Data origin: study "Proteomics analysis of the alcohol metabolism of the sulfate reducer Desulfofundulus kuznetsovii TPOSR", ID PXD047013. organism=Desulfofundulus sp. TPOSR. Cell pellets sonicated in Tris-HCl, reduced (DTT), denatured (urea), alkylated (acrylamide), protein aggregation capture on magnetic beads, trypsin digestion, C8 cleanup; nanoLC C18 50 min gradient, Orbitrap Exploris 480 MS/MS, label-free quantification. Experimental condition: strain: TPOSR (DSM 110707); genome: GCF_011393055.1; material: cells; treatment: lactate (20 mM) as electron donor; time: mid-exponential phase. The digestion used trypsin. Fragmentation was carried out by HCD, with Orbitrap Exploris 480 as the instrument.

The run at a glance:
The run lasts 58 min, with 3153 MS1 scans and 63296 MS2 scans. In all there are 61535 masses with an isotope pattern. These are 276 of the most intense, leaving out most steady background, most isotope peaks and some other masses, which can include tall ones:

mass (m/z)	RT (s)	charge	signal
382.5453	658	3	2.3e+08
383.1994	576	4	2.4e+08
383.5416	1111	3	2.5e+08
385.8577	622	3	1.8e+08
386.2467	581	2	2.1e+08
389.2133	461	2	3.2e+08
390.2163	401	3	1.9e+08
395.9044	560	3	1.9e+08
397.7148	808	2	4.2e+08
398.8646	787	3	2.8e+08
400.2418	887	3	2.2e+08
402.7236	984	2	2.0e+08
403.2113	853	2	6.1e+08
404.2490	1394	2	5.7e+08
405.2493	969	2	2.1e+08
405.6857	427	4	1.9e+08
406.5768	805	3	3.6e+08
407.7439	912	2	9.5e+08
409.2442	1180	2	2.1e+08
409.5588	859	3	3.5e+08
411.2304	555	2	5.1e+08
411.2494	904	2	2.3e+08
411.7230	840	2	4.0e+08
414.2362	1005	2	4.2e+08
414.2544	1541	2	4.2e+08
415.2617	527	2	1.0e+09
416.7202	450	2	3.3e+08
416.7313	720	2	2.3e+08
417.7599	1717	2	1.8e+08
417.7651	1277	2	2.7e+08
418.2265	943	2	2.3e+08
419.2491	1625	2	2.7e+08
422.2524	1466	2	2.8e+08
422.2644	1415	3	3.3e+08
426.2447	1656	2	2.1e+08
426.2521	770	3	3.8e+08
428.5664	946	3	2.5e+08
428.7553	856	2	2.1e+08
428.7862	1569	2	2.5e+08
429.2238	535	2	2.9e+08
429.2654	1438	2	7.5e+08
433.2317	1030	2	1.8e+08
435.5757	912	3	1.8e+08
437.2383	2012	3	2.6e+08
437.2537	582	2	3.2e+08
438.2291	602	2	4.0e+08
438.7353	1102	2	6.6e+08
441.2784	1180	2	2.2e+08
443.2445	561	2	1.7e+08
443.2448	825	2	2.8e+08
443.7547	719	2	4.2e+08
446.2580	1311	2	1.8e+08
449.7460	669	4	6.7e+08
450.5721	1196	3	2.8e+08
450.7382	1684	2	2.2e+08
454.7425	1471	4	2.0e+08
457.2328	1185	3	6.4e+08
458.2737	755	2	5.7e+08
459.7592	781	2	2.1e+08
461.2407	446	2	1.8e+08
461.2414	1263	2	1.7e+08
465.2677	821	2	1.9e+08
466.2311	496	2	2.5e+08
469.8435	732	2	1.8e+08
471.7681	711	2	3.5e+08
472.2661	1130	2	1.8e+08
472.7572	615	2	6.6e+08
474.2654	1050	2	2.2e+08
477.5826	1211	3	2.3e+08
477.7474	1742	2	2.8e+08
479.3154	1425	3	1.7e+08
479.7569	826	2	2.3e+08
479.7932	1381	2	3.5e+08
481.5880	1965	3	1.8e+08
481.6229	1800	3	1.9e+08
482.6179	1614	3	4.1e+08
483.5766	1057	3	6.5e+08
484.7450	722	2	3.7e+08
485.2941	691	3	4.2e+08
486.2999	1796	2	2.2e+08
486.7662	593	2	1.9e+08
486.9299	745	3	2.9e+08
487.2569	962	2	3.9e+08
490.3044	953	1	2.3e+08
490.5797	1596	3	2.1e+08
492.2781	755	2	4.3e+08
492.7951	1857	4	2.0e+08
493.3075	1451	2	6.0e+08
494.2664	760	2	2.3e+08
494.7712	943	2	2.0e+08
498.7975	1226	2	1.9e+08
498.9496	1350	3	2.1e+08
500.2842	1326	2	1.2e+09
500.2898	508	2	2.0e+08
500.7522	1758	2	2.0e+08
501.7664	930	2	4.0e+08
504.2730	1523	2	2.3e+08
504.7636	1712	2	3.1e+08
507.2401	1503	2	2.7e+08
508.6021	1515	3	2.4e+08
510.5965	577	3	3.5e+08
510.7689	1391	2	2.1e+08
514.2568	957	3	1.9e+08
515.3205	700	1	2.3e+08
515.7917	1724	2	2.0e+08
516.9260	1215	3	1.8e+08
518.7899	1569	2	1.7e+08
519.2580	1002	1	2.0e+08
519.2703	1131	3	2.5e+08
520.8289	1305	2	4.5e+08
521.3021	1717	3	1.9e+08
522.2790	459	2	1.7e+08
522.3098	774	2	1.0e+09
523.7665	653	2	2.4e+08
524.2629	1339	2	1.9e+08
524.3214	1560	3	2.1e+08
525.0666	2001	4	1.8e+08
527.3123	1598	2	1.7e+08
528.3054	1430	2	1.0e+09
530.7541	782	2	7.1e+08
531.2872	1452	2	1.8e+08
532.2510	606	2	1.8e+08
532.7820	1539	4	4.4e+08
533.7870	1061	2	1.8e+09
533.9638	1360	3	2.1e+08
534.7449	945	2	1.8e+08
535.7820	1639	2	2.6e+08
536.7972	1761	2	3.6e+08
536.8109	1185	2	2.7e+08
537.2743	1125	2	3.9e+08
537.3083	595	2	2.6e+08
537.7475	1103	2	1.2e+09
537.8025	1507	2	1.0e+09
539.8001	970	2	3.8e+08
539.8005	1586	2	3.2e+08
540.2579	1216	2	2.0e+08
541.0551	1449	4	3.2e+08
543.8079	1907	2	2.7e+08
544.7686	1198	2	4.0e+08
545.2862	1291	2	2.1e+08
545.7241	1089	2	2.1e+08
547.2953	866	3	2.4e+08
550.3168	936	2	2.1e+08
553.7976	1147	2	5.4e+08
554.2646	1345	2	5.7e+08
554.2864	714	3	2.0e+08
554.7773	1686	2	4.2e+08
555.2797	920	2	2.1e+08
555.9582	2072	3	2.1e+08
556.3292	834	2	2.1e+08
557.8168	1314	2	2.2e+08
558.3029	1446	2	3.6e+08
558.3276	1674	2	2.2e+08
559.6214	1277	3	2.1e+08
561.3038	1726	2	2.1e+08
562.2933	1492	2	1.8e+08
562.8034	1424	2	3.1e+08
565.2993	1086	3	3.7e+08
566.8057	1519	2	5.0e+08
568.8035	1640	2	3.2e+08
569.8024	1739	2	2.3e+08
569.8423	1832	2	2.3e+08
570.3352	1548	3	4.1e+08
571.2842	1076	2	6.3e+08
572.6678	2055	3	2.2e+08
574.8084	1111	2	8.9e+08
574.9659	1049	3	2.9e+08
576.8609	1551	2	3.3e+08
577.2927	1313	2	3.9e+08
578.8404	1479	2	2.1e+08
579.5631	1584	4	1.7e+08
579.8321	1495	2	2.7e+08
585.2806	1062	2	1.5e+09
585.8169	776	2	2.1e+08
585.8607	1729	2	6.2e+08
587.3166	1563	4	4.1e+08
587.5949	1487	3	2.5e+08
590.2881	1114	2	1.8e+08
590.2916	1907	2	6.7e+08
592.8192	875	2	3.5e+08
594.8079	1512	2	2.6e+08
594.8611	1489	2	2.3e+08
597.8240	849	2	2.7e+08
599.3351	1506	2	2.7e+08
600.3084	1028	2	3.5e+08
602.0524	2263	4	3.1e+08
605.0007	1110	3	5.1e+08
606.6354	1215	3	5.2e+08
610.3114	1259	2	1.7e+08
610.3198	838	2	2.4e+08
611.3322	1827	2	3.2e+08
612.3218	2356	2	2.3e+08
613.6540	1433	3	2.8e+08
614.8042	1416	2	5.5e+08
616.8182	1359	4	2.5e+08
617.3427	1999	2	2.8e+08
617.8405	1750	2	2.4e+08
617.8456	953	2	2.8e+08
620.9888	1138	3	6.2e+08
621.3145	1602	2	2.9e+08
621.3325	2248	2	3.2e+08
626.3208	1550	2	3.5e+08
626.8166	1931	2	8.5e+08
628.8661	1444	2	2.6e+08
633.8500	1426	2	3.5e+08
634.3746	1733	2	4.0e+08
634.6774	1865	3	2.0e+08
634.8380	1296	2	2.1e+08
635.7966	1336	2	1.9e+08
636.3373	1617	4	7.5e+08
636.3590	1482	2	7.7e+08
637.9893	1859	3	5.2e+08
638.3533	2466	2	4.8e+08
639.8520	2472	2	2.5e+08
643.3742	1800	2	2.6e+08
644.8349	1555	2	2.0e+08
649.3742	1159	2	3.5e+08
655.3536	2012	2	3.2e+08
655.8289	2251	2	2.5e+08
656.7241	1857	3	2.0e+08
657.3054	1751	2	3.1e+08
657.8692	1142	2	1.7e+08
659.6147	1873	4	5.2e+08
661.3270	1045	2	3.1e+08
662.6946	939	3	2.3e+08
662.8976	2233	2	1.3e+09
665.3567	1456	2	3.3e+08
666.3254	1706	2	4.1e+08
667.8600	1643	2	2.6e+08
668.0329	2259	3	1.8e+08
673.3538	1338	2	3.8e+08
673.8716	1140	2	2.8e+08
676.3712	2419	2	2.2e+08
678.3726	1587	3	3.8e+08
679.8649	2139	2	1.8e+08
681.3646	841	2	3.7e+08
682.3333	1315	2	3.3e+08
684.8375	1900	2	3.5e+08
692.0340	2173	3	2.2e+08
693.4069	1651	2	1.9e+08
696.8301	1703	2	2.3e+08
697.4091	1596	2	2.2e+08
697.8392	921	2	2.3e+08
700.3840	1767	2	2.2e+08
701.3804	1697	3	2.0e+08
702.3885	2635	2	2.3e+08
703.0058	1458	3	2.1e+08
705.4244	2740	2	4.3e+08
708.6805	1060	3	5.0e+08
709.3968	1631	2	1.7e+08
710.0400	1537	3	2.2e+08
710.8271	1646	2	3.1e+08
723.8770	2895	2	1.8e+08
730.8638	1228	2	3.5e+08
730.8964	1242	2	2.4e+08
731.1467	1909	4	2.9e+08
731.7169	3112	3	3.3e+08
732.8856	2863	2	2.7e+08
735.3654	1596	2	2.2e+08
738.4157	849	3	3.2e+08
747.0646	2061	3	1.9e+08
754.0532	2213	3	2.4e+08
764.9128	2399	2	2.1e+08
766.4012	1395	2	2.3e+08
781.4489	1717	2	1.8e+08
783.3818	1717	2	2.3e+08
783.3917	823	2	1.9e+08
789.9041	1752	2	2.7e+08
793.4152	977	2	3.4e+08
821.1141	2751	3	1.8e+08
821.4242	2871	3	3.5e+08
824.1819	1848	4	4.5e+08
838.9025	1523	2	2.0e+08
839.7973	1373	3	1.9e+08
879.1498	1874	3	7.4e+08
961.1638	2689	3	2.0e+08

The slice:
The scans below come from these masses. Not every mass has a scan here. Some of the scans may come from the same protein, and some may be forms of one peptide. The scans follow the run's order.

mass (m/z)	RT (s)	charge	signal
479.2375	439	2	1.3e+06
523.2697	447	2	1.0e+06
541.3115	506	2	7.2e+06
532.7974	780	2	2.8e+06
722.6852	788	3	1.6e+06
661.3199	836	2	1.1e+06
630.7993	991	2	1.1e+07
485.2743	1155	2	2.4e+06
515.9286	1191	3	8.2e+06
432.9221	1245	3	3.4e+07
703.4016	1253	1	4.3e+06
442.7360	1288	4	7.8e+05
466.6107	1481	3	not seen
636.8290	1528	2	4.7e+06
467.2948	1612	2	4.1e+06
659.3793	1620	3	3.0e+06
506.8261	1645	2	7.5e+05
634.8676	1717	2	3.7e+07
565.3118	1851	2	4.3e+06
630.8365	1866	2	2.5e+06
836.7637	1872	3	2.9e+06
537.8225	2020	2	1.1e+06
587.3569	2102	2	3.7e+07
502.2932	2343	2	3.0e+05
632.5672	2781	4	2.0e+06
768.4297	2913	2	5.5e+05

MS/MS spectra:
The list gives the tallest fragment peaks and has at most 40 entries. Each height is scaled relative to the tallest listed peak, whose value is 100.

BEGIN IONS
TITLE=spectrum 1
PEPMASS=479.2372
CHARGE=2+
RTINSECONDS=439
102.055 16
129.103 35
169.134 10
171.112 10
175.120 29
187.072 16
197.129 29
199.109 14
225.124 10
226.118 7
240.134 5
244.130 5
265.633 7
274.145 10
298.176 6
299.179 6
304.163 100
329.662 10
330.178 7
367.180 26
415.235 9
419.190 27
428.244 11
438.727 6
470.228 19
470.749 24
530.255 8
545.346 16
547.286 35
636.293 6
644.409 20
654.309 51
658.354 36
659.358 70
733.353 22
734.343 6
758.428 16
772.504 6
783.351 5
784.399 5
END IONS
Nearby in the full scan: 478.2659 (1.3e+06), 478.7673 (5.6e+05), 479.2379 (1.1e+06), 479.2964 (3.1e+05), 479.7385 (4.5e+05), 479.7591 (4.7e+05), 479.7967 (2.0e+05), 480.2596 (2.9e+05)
Plausible peptides:
1. [Glu->pyro-Glu]-ELGEKDER [70%]
Protein: Lon protease (lon, A0A1M6FKV4, Desulfofundulus thermosubterraneus), if the peptide is right
Assigned peaks:
- 175.120: y1 +R
- 304.163: y2 +E
- 419.190: y3 +D
- 547.286: y4 +K
- 274.145: y4++
- 733.353: y6 +GE
- 367.180: y6++
- 225.124: b2 +[Glu->pyro-Glu]-EL
- 654.309: b6
- 783.351: b7 +E
- 530.255: y4-NH3
- 265.633: y4-NH3++
- 329.662: y5-H2O++
- 636.293: b6-H2O
- 197.129: a2
- 470.228: precursor-H2O++
- 171.112: internal LG
- 187.072: internal GE
- 244.130: internal KD
- 102.055: imm E

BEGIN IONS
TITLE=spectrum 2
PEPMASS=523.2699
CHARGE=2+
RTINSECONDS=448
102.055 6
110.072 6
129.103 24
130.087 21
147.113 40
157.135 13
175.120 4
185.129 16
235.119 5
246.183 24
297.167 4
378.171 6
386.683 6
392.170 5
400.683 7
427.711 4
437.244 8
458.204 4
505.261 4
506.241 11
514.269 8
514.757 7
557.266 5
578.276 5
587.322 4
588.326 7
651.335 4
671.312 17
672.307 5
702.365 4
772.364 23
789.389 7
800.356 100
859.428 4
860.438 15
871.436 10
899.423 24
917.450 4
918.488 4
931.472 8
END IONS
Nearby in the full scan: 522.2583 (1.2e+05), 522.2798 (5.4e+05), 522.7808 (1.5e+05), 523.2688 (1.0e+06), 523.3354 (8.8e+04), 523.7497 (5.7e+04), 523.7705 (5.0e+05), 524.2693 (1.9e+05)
Plausible peptides:
1. GDREVNEVK [95%]
Protein: Proline--tRNA ligase (proS, A0A1M6B4B7, Desulfofundulus thermosubterraneus)
Assigned peaks:
- 147.113: y1 +K
- 246.183: y2 +V
- 437.244: y7++
- 458.204: b4
- 557.266: b5 +V
- 671.312: b6 +N
- 800.356: b7 +E
- 400.683: b7++
- 899.423: b8 +V
- 129.103: y1-H2O
- 130.087: y1-NH3
- 392.170: b7-NH3++
- 772.364: a7
- 514.269: precursor-H2O++
- 514.757: precursor-NH3++
- 102.055: imm E

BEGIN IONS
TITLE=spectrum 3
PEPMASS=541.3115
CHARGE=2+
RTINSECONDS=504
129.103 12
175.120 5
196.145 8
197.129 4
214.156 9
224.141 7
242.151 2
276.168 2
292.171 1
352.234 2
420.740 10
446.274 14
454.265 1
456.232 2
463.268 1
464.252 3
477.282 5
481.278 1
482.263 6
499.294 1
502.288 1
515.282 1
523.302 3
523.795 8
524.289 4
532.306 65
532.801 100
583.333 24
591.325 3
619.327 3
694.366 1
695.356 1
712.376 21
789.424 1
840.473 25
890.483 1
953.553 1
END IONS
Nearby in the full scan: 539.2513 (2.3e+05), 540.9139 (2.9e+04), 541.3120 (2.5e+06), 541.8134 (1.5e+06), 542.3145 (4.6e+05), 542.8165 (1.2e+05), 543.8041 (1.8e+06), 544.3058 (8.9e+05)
Plausible peptides:
1. QLKEHGLTR [99%]
Protein: Lon protease (lon, A0A1M6FKV4, Desulfofundulus thermosubterraneus)
Assigned peaks:
- 175.120: y1 +R
- 276.168: y2 +T
- 446.274: y4 +GL
- 583.333: y5 +H
- 292.171: y5++
- 712.376: y6 +E
- 840.473: y7 +K
- 420.740: y7++
- 953.553: y8 +L
- 477.282: y8++
- 242.151: b2 +QL
- 499.294: b4 +KE
- 694.366: y6-H2O
- 695.356: y6-NH3
- 224.141: b2-H2O
- 352.234: b3-H2O
- 481.278: b4-H2O
- 482.263: b4-NH3
- 619.327: b5-NH3
- 789.424: b7-NH3
- 890.483: b8-NH3
- 214.156: a2
- 532.306: precursor-H2O++
- 532.801: precursor-NH3++

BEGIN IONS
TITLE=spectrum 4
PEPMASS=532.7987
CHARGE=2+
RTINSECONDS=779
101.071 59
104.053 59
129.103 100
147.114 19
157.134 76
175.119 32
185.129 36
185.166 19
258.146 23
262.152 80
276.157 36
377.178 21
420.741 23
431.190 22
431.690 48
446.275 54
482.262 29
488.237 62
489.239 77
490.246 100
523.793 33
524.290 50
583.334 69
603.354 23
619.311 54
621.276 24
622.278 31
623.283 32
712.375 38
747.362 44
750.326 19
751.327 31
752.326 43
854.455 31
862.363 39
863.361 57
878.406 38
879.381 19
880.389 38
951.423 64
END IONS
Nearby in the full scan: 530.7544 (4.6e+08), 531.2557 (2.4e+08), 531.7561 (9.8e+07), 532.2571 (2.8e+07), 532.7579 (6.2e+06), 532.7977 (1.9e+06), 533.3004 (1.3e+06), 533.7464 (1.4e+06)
Compared with scan 3, this peptide measures about 17.03 Da lighter. Recurring here: scan 3's y1, y4, y5, y6 and y7++. Shifted by that mass: scan 3's b4 to 482.262.
Plausible peptides:
1. [Gln->pyro-Glu]-QLKEHGLTR [99%]
Protein: Lon protease (lon, A0A1M6FKV4, Desulfofundulus thermosubterraneus)
Assigned peaks:
- 175.119: y1 +R
- 446.275: y4 +GLT
- 583.334: y5 +H
- 712.375: y6 +E
- 420.741: y7++ +K
- 482.262: b4
- 523.793: precursor-H2O++
- 524.290: precursor-NH3++
- 101.071: imm Q

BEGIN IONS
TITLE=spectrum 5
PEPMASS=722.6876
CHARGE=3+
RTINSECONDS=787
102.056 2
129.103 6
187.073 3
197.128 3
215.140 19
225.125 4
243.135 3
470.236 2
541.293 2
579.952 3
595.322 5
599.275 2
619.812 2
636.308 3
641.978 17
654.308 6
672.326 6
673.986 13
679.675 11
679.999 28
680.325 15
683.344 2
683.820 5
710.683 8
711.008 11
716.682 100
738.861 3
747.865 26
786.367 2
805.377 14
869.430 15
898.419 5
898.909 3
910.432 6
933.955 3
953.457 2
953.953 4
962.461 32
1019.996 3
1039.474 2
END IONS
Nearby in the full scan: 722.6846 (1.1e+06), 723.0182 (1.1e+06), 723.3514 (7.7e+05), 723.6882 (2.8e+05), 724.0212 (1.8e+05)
Plausible peptides:
1. ELGEKDERVAEGEEYREK [99%]
Protein: Lon protease (lon, A0A1M6FKV4, Desulfofundulus thermosubterraneus)
Assigned peaks:
- 595.322: y4
- 910.432: y7 +GEE
- 1039.474: y8 +E
- 683.344: y11++ +RVA
- 747.865: y12++ +E
- 805.377: y13++ +D
- 869.430: y14++ +K
- 933.955: y15++ +E
- 962.461: y16++ +G
- 641.978: y16+++
- 679.675: y17+++ +L
- 243.135: b2 +EL
- 672.326: b6
- 786.367: b14++
- 129.103: y1-H2O
- 738.861: y12-H2O++
- 953.457: y16-H2O++
- 953.953: y16-NH3++
- 225.125: b2-H2O
- 654.308: b6-H2O
- 470.236: b8-H2O++
- 619.812: b11-H2O++
- 102.056: a1
- 215.140: a2
- 716.682: precursor-H2O+++
- 187.073: internal GE

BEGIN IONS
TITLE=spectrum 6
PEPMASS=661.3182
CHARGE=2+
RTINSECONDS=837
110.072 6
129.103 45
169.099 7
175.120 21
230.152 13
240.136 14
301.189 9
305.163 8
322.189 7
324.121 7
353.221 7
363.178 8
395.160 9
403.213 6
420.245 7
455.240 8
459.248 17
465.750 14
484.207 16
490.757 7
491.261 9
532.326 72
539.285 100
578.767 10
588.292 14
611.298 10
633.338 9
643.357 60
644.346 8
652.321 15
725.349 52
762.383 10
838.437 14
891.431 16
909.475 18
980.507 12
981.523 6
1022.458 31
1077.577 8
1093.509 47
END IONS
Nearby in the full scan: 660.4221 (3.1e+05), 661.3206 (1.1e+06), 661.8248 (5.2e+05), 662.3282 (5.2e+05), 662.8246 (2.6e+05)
Plausible peptides:
1. EDPAAIHEHRF [99%]
Protein: Lon protease (lon, A0A1M6FKV4, Desulfofundulus thermosubterraneus)
Assigned peaks:
- 322.189: y2 +RF
- 459.248: y3 +H
- 588.292: y4 +E
- 725.349: y5 +H
- 363.178: y5++
- 838.437: y6 +I
- 909.475: y7 +A
- 455.240: y7++
- 980.507: y8 +A
- 490.757: y8++
- 539.285: y9++ +P
- 484.207: b5
- 305.163: y2-NH3
- 324.121: b3-H2O
- 395.160: b4-H2O
- 652.321: precursor-H2O++
- 169.099: internal PA
- 240.136: internal PAA
- 353.221: internal PAAI
- 110.072: imm H

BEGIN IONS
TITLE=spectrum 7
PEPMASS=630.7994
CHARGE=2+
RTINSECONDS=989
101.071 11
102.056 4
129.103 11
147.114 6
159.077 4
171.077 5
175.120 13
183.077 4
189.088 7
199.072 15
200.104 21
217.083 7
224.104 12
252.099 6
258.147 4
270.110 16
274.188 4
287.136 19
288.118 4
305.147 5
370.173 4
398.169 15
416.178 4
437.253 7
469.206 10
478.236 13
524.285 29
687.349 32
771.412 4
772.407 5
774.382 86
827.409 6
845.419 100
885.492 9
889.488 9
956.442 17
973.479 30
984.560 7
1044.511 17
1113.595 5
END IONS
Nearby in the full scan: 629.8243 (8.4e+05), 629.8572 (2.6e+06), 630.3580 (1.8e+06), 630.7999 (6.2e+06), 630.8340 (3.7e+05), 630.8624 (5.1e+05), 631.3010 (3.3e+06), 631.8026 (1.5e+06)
Plausible peptides:
1. ESAQASYSYVR [99%]
Protein: Lon protease (lon, A0A1M6FKV4, Desulfofundulus thermosubterraneus)
Assigned peaks:
- 175.120: y1 +R
- 274.188: y2 +V
- 437.253: y3 +Y
- 524.285: y4 +S
- 687.349: y5 +Y
- 774.382: y6 +S
- 845.419: y7 +A
- 973.479: y8 +Q
- 1044.511: y9 +A
- 217.083: b2 +ES
- 288.118: b3 +A
- 416.178: b4 +Q
- 827.409: y7-H2O
- 478.236: y8-H2O++
- 199.072: b2-H2O
- 270.110: b3-H2O
- 398.169: b4-H2O
- 469.206: b5-H2O
- 102.056: a1
- 189.088: a2
- 159.077: internal SA
- 200.104: internal AQ
- 287.136: internal SAQ
- 101.071: imm Q

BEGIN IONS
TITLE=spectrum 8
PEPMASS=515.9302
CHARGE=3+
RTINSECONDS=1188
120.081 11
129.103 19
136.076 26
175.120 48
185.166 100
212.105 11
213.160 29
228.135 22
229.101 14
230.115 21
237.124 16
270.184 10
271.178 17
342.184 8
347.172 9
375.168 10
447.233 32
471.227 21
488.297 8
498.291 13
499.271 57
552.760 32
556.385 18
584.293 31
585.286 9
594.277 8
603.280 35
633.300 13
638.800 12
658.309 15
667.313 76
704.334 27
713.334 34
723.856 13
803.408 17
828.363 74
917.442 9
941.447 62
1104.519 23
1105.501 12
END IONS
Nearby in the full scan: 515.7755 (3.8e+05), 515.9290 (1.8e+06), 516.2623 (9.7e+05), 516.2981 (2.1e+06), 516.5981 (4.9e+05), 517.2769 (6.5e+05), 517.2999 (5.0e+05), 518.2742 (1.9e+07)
Plausible peptides:
1. VLGATYLDEHGQSR [99%]
Protein: Proline--tRNA ligase (proS, A0A1M6B4B7, Desulfofundulus thermosubterraneus)
Assigned peaks:
- 175.120: y1 +R
- 447.233: y4 +GQS
- 584.293: y5 +H
- 713.334: y6 +E
- 828.363: y7 +D
- 941.447: y8 +L
- 471.227: y8++
- 1104.519: y9 +Y
- 552.760: y9++
- 603.280: y10++ +T
- 638.800: y11++ +A
- 667.313: y12++ +G
- 723.856: y13++ +L
- 213.160: b2 +VL
- 270.184: b3 +G
- 594.277: y10-H2O++
- 658.309: y12-H2O++
- 185.166: a2
- 212.105: internal GAT-H2O
- 230.115: internal GAT
- 136.076: imm Y

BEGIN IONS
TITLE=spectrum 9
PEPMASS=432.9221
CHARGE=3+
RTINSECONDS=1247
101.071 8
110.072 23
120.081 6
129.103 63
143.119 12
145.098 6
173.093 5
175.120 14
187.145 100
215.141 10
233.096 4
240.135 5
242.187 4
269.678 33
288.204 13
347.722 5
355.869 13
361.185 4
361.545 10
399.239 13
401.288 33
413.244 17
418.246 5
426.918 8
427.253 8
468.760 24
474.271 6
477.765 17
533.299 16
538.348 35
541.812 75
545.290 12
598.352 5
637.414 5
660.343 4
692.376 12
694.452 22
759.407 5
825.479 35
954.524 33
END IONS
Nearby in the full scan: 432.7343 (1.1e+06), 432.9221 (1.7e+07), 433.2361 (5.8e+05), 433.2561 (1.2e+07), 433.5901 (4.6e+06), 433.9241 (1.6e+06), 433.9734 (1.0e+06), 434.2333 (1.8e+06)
Plausible peptides:
1. TLKEMGVHILR [99%]
Protein: 3-deoxy-D-arabinoheptulosonate-7-phosphate synthase (SAMN02745219_02015, A0A1M6HH68, Desulfofundulus thermosubterraneus)
Assigned peaks:
- 175.120: y1 +R
- 288.204: y2 +L
- 401.288: y3 +I
- 538.348: y4 +H
- 269.678: y4++
- 637.414: y5 +V
- 347.722: y6++ +G
- 825.479: y7 +M
- 413.244: y7++
- 954.524: y8 +E
- 477.765: y8++
- 541.812: y9++ +K
- 361.545: y9+++
- 598.352: y10++ +L
- 399.239: y10+++
- 215.141: b2 +TL
- 660.343: b6
- 759.407: b7 +V
- 468.760: y8-H2O++
- 533.299: y9-NH3++
- 187.145: a2
- 426.918: precursor-H2O+++
- 242.187: internal LK
- 110.072: imm H
- 427.253: precursor-H2O+++ isotope

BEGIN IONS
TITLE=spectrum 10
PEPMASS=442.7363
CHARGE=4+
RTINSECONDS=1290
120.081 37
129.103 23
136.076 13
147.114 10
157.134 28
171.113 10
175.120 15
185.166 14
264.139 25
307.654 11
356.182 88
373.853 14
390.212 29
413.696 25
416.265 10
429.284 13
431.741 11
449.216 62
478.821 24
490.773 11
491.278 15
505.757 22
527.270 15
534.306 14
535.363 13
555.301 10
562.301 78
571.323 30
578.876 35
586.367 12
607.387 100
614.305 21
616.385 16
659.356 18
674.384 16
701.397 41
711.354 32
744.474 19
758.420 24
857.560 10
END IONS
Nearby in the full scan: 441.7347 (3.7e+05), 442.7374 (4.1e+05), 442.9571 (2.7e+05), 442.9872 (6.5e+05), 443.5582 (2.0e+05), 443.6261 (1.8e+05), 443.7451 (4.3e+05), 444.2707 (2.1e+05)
Plausible peptides:
1. [Glu->pyro-Glu]-ELSHLPVIADPSHGTGR [65%]
Protein: 3-deoxy-D-arabinoheptulosonate-7-phosphate synthase (SAMN02745219_02015, A0A1M6HH68, Desulfofundulus thermosubterraneus), if the peptide is right
Assigned peaks:
- 175.120: y1 +R
- 390.212: y4 +GTG
- 527.270: y5 +H
- 264.139: y5++
- 614.305: y6 +S
- 307.654: y6++
- 711.354: y7 +P
- 356.182: y7++
- 413.696: y8++ +D
- 505.757: y10++ +IA
- 449.216: b4
- 562.301: b5 +L
- 659.356: b6 +P
- 758.420: b7 +V
- 534.306: a5

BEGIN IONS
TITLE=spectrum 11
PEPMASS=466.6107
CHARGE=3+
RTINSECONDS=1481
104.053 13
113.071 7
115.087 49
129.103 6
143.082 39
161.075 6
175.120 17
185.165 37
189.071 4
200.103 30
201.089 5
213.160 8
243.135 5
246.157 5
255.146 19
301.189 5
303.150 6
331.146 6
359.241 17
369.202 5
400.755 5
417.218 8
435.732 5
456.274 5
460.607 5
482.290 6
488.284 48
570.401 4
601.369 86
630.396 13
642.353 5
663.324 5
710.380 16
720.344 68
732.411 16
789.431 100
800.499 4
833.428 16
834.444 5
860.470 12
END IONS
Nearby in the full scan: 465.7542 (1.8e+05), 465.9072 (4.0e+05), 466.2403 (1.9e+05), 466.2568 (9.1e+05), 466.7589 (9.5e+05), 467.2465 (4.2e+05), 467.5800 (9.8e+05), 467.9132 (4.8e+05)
Plausible peptides:
1. QQVLEAVDIVKR [90%]
Protein: Lon protease (lon, A0A1M6FKV4, Desulfofundulus thermosubterraneus)
Assigned peaks:
- 175.120: y1 +R
- 630.396: y5
- 800.499: y7 +AV
- 400.755: y7++
- 456.274: y8-H2O++
- 460.607: precursor-H2O+++

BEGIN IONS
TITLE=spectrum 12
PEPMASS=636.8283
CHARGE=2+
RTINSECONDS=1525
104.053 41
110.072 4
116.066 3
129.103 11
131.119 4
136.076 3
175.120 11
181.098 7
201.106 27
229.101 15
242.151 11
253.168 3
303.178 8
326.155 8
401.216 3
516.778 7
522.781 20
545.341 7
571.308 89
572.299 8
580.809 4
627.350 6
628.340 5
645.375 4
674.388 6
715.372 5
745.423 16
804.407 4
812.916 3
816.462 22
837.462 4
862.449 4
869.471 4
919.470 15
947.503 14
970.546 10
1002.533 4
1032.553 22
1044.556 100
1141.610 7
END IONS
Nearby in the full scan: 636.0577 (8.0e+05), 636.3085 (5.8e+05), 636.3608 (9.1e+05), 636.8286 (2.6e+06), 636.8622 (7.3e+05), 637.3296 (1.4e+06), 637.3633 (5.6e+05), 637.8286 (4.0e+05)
Plausible peptides:
1. MPPMAAESAVIR [99%]
Protein: Lon protease (lon, A0A1M6FKV4, Desulfofundulus thermosubterraneus)
Assigned peaks:
- 175.120: y1 +R
- 545.341: y5
- 674.388: y6 +E
- 745.423: y7 +A
- 816.462: y8 +A
- 947.503: y9 +M
- 1044.556: y10 +P
- 522.781: y10++
- 1141.610: y11 +P
- 571.308: y11++
- 229.101: b2 +MP
- 326.155: b3 +P
- 201.106: a2
- 104.053: imm M

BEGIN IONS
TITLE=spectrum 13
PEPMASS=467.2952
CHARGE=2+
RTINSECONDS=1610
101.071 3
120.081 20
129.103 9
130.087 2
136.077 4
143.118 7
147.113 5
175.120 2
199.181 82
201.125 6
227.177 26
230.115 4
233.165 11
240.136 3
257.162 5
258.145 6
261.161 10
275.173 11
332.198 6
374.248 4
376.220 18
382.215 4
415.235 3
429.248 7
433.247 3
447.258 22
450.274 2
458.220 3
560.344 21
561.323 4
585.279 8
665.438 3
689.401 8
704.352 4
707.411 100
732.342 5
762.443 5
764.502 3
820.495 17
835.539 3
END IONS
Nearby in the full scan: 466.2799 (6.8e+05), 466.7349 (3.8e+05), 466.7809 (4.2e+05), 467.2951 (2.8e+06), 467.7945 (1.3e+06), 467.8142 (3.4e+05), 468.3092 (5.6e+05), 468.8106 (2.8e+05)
Plausible peptides:
1. IIFLATQK [99%]
Protein: Lon protease (lon, A0A1M6FKV4, Desulfofundulus thermosubterraneus)
Assigned peaks:
- 147.113: y1 +K
- 275.173: y2 +Q
- 376.220: y3 +T
- 447.258: y4 +A
- 560.344: y5 +L
- 707.411: y6 +F
- 820.495: y7 +I
- 227.177: b2 +II
- 374.248: b3 +F
- 129.103: y1-H2O
- 130.087: y1-NH3
- 257.162: y2-H2O
- 258.145: y2-NH3
- 429.248: y4-H2O
- 689.401: y6-H2O
- 199.181: a2
- 230.115: internal TQ
- 233.165: internal IF-CO
- 261.161: internal IF
- 332.198: internal FLA
- 433.247: internal FLAT
- 101.071: imm Q
- 120.081: imm F

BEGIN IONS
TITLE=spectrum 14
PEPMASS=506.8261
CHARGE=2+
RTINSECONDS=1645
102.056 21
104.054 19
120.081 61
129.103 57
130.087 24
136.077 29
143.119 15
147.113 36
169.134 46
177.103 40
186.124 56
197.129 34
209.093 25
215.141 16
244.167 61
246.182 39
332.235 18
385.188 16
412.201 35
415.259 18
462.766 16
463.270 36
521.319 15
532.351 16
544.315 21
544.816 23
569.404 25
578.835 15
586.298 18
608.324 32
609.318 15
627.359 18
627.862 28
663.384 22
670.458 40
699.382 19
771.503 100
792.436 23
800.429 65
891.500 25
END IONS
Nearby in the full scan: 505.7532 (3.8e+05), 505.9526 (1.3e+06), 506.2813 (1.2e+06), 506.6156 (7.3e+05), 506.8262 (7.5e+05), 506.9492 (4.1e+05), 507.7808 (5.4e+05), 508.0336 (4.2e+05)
Plausible peptides:
1. AGITTVILPK [99%]
Protein: Lon protease (lon, A0A1M6FKV4, Desulfofundulus thermosubterraneus)
Assigned peaks:
- 147.113: y1 +K
- 244.167: y2 +P
- 569.404: y5 +VIL
- 670.458: y6 +T
- 771.503: y7 +T
- 129.103: y1-H2O
- 130.087: y1-NH3
- 415.259: internal ITTV

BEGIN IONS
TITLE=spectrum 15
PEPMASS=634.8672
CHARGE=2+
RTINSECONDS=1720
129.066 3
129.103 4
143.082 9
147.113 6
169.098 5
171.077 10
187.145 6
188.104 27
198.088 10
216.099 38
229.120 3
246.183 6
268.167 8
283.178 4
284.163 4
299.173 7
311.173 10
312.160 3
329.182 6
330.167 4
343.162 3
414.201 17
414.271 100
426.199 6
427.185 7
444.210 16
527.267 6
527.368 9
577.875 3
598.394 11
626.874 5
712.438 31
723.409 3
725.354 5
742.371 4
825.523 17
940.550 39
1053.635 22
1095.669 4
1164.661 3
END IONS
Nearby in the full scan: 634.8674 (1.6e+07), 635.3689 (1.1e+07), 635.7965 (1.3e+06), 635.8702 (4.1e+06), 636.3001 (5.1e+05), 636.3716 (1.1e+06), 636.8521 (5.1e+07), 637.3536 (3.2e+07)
Plausible peptides:
1. NTLDINAIPAVK [99%]
Protein: 3-deoxy-D-arabinoheptulosonate-7-phosphate synthase (SAMN02745219_02015, A0A1M6HH68, Desulfofundulus thermosubterraneus)
Assigned peaks:
- 147.113: y1 +K
- 246.183: y2 +V
- 414.271: y4 +PA
- 598.394: y6 +AI
- 712.438: y7 +N
- 825.523: y8 +I
- 940.550: y9 +D
- 1053.635: y10 +L
- 216.099: b2 +NT
- 329.182: b3 +L
- 444.210: b4 +D
- 742.371: b7 +INA
- 129.103: y1-H2O
- 198.088: b2-H2O
- 311.173: b3-H2O
- 312.160: b3-NH3
- 426.199: b4-H2O
- 427.185: b4-NH3
- 725.354: b7-NH3
- 188.104: a2
- 169.098: internal PA
- 229.120: internal LD
- 268.167: internal PAV
- 299.173: internal INA
- 330.167: internal TLD
- 343.162: internal DIN
- 414.201: internal DINA

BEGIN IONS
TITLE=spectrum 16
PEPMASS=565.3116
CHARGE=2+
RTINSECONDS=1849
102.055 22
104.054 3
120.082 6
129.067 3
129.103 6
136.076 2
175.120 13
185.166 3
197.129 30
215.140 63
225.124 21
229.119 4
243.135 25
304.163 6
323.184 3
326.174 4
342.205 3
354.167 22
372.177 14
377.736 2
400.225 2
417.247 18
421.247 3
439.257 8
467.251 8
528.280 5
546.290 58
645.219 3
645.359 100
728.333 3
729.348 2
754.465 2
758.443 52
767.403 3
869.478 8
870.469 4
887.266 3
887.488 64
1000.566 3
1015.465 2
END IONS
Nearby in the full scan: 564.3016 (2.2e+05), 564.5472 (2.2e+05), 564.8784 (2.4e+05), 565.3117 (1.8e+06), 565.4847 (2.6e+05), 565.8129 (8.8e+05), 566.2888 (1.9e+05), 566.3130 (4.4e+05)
Plausible peptides:
1. ELEIVELER [99%]
Protein: Lon protease (lon, A0A1M6FKV4, Desulfofundulus thermosubterraneus)
Assigned peaks:
- 175.120: y1 +R
- 304.163: y2 +E
- 417.247: y3 +L
- 546.290: y4 +E
- 645.359: y5 +V
- 323.184: y5++
- 758.443: y6 +I
- 887.488: y7 +E
- 1000.566: y8 +L
- 243.135: b2 +EL
- 372.177: b3 +E
- 400.225: y3-NH3
- 528.280: y4-H2O
- 869.478: y7-H2O
- 225.124: b2-H2O
- 354.167: b3-H2O
- 467.251: b4-H2O
- 102.055: a1
- 215.140: a2
- 229.119: internal VE
- 342.205: internal EIV

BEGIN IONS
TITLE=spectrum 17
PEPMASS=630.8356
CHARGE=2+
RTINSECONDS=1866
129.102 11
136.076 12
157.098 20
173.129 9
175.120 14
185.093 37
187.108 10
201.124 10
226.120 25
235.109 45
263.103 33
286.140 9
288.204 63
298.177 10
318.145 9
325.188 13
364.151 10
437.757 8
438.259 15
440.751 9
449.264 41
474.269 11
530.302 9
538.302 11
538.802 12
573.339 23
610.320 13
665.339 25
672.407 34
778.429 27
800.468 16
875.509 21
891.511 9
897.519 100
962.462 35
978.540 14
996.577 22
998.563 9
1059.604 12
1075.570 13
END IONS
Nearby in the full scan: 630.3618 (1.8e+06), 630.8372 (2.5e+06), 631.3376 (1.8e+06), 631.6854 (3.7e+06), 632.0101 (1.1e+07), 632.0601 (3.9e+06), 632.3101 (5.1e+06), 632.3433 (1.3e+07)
Plausible peptides:
1. DFTPQVVADIR [99%]
Protein: Proline--tRNA ligase (proS, A0A1M6B4B7, Desulfofundulus thermosubterraneus)
Assigned peaks:
- 175.120: y1 +R
- 288.204: y2 +I
- 474.269: y4 +AD
- 573.339: y5 +V
- 672.407: y6 +V
- 800.468: y7 +Q
- 897.519: y8 +P
- 449.264: y8++
- 998.563: y9 +T
- 263.103: b2 +DF
- 364.151: b3 +T
- 440.751: y8-NH3++
- 235.109: a2
- 226.120: internal PQ
- 286.140: internal VAD
- 325.188: internal PQV
- 610.320: internal PQVVAD

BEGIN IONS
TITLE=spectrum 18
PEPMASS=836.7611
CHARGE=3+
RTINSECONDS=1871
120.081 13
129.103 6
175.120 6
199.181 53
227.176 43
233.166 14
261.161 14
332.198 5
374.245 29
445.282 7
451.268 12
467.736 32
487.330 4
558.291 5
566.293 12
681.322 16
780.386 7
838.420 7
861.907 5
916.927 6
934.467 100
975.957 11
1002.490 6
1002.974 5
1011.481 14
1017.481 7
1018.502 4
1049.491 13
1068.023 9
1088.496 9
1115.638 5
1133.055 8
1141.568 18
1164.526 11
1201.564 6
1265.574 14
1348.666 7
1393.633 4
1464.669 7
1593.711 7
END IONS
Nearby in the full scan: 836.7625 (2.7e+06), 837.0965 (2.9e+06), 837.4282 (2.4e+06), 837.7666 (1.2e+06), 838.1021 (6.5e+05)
Plausible peptides:
1. IIFLATQKEAQTDDPGVDDIYR [99%]
Protein: Lon protease (lon, A0A1M6FKV4, Desulfofundulus thermosubterraneus)
Assigned peaks:
- 175.120: y1 +R
- 451.268: y3 +IY
- 566.293: y4 +D
- 681.322: y5 +D
- 780.386: y6 +V
- 934.467: y8 +PG
- 467.736: y8++
- 1049.491: y9 +D
- 1164.526: y10 +D
- 1265.574: y11 +T
- 1393.633: y12 +Q
- 1464.669: y13 +A
- 1593.711: y14 +E
- 975.957: y17++ +TQK
- 1011.481: y18++ +A
- 1068.023: y19++ +L
- 1141.568: y20++ +F
- 227.176: b2 +II
- 374.245: b3 +F
- 487.330: b4 +L
- 1115.638: b10
- 916.927: y16-NH3++
- 1002.974: y18-NH3++
- 1133.055: y20-NH3++
- 199.181: a2
- 233.166: internal IF-CO
- 261.161: internal IF
- 332.198: internal FLA
- 445.282: internal IFLA
- 120.081: imm F

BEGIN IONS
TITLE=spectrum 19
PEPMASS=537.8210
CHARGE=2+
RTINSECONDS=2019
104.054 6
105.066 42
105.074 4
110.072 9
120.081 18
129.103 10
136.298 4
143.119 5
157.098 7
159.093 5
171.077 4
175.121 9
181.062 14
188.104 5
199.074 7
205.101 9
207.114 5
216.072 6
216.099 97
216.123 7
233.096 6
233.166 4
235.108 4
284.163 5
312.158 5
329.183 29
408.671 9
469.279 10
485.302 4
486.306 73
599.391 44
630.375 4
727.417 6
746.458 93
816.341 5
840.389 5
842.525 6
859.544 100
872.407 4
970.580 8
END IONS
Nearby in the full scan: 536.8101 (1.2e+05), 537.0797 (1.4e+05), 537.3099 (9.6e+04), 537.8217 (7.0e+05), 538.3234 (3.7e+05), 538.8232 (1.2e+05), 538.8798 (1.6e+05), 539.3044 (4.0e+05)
Plausible peptides:
1. SQLFLPTLR [99%]
Protein: Proline--tRNA ligase (proS, A0A1M6B4B7, Desulfofundulus thermosubterraneus)
Assigned peaks:
- 175.121: y1 +R
- 486.306: y4 +PTL
- 599.391: y5 +L
- 746.458: y6 +F
- 859.544: y7 +L
- 216.099: b2 +SQ
- 329.183: b3 +L
- 469.279: y4-NH3
- 842.525: y7-NH3
- 970.580: y8-NH3
- 485.302: y8-H2O++
- 199.074: b2-NH3
- 312.158: b3-NH3
- 188.104: a2
- 120.081: imm F

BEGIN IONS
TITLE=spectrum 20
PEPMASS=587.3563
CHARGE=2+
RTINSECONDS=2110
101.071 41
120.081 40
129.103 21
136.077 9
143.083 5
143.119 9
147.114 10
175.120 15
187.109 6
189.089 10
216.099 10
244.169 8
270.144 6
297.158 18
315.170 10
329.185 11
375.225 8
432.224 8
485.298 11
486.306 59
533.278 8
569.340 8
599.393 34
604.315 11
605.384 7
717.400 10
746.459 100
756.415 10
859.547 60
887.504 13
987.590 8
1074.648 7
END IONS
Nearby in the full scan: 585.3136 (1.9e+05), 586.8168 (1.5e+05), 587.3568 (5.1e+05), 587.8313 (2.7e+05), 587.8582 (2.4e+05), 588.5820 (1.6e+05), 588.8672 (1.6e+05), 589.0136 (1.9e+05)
Against scan 19, this peptide measures about 99.07 Da heavier. The peaks in common include that scan's y1, y4, y5, y6 and y7. Shifted by that mass: that scan's b2 to 315.170 (b3 here).
Plausible peptides:
1. VSQLFLPTLR [99%]
Protein: Proline--tRNA ligase (proS, A0A1M6B4B7, Desulfofundulus thermosubterraneus)
Assigned peaks:
- 175.120: y1 +R
- 486.306: y4 +PTL
- 599.393: y5 +L
- 746.459: y6 +F
- 859.547: y7 +L
- 1074.648: y9 +SQ
- 187.109: b2 +VS
- 315.170: b3 +Q
- 485.298: y8-H2O++
- 297.158: b3-H2O
- 216.099: internal SQ
- 329.185: internal SQL
- 101.071: imm Q
- 120.081: imm F

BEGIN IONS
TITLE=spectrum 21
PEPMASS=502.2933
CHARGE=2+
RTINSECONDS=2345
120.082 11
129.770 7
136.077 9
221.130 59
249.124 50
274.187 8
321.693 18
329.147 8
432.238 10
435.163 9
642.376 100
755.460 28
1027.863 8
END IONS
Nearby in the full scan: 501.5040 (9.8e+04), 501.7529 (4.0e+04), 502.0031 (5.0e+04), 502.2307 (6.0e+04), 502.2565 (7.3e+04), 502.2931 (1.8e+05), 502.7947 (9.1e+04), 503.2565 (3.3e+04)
Plausible peptides:
1. TFLPLAWR [75%]
Protein: Proline--tRNA ligase (proS, A0A1M6B4B7, Desulfofundulus thermosubterraneus), if the peptide is right
Assigned peaks:
- 432.238: y3 +AWR
- 642.376: y5 +PL
- 321.693: y5++
- 755.460: y6 +L
- 249.124: b2 +TF
- 221.130: a2
- 120.082: imm F

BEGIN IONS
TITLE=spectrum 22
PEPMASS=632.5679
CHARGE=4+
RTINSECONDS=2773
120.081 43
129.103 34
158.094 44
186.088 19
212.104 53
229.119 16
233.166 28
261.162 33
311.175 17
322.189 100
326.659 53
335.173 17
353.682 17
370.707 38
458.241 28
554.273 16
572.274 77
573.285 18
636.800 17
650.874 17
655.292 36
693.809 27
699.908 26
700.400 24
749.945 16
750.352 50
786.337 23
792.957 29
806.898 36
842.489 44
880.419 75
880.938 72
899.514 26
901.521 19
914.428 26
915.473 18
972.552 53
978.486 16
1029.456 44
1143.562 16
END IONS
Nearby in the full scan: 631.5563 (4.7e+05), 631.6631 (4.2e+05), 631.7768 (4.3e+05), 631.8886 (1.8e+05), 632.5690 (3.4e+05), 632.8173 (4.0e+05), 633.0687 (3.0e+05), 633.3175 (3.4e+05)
Plausible peptides:
1. NAGSKNPVFLLDEIDKMSMDFR [99%]
Protein: Lon protease (lon, A0A1M6FKV4, Desulfofundulus thermosubterraneus)
Assigned peaks:
- 322.189: y2 +FR
- 655.292: y5 +SMD
- 786.337: y6 +M
- 914.428: y7 +K
- 1029.456: y8 +D
- 693.809: y11++ +DEI
- 750.352: y12++ +L
- 806.898: y13++ +L
- 880.419: y14++ +F
- 978.486: y16++ +PV
- 186.088: b2 +NA
- 458.241: b5 +GSK
- 335.173: b7++ +NP
- 915.473: b9 +VF
- 554.273: b6-H2O
- 326.659: b7-NH3++
- 158.094: a2
- 212.104: internal NP
- 229.119: internal LD
- 233.166: internal FL-CO
- 261.162: internal FL
- 311.175: internal NPV
- 120.081: imm F

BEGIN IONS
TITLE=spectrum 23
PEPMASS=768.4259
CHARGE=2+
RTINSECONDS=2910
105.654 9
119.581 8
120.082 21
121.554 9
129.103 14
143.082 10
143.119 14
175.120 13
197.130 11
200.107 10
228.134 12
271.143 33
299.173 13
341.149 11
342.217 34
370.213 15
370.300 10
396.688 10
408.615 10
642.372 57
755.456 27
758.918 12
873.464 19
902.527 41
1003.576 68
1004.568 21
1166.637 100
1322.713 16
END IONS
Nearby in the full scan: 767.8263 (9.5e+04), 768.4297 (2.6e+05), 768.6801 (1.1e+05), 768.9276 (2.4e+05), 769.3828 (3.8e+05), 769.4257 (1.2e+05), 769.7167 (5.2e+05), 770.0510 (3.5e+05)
Plausible peptides:
1. AAAGVYTFLPLAWR [99%]
Protein: Proline--tRNA ligase (proS, A0A1M6B4B7, Desulfofundulus thermosubterraneus)
Assigned peaks:
- 175.120: y1 +R
- 642.372: y5
- 755.456: y6 +L
- 902.527: y7 +F
- 1003.576: y8 +T
- 1166.637: y9 +Y
- 1322.713: y11 +GV
- 143.082: b2 +AA
- 271.143: b4 +AG
- 370.213: b5 +V
- 342.217: a5
- 228.134: internal AGV
- 299.173: internal AAGV
- 120.082: imm F

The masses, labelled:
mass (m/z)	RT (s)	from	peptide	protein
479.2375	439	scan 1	[Glu->pyro-Glu]-ELGEKDER (uncertain)	lon, if the peptide is right
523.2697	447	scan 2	GDREVNEVK	proS
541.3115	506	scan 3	QLKEHGLTR	lon
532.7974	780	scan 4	[Gln->pyro-Glu]-QLKEHGLTR	lon
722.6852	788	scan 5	ELGEKDERVAEGEEYREK	lon
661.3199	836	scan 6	EDPAAIHEHRF	lon
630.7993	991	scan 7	ESAQASYSYVR	lon
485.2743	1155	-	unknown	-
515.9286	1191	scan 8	VLGATYLDEHGQSR	proS
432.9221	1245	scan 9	TLKEMGVHILR	3-deoxy-D-arabinoheptulosonate-7-phosphate synthase (A0A1M6HH68)
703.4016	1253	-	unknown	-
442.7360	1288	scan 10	[Glu->pyro-Glu]-ELSHLPVIADPSHGTGR (uncertain)	3-deoxy-D-arabinoheptulosonate-7-phosphate synthase (A0A1M6HH68), if the peptide is right
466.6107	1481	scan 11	QQVLEAVDIVKR	lon
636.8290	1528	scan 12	MPPMAAESAVIR	lon
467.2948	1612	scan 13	IIFLATQK	lon
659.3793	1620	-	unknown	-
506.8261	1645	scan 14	AGITTVILPK	lon
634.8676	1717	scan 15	NTLDINAIPAVK	3-deoxy-D-arabinoheptulosonate-7-phosphate synthase (A0A1M6HH68)
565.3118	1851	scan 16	ELEIVELER	lon
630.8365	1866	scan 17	DFTPQVVADIR	proS
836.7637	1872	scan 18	IIFLATQKEAQTDDPGVDDIYR	lon
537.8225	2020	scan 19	SQLFLPTLR	proS
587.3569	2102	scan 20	VSQLFLPTLR	proS
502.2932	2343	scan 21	TFLPLAWR (uncertain)	proS, if the peptide is right
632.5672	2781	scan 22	NAGSKNPVFLLDEIDKMSMDFR	lon
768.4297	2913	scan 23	AAAGVYTFLPLAWR	proS

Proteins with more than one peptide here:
- Scans 2, 8, 17, 19, 20 and 23: 6 peptides of Proline--tRNA ligase (proS, A0A1M6B4B7, Desulfofundulus thermosubterraneus). These scans cover residues 3-12, 35-48, 299-307, 377-387 and 423-436 of its 571 residues. Scan 21 may belong here too.
- Scans 3, 4, 5, 6, 7, 11, 12, 13, 14, 16, 18 and 22: 11 peptides of Lon protease (lon, A0A1M6FKV4, Desulfofundulus thermosubterraneus). These scans cover residues 46-67, 178-189, 200-208, 237-254, 278-289, 409-430, 508-516, 633-643, 726-735 and 800-810 of its 811 residues. Scan 1 may belong here too.
- Scans 9 and 15: 2 peptides of 3-deoxy-D-arabinoheptulosonate-7-phosphate synthase (SAMN02745219_02015, A0A1M6HH68, Desulfofundulus thermosubterraneus). These scans cover residues 51-61 and 183-194 of its 273 residues. Scan 10 may belong here too.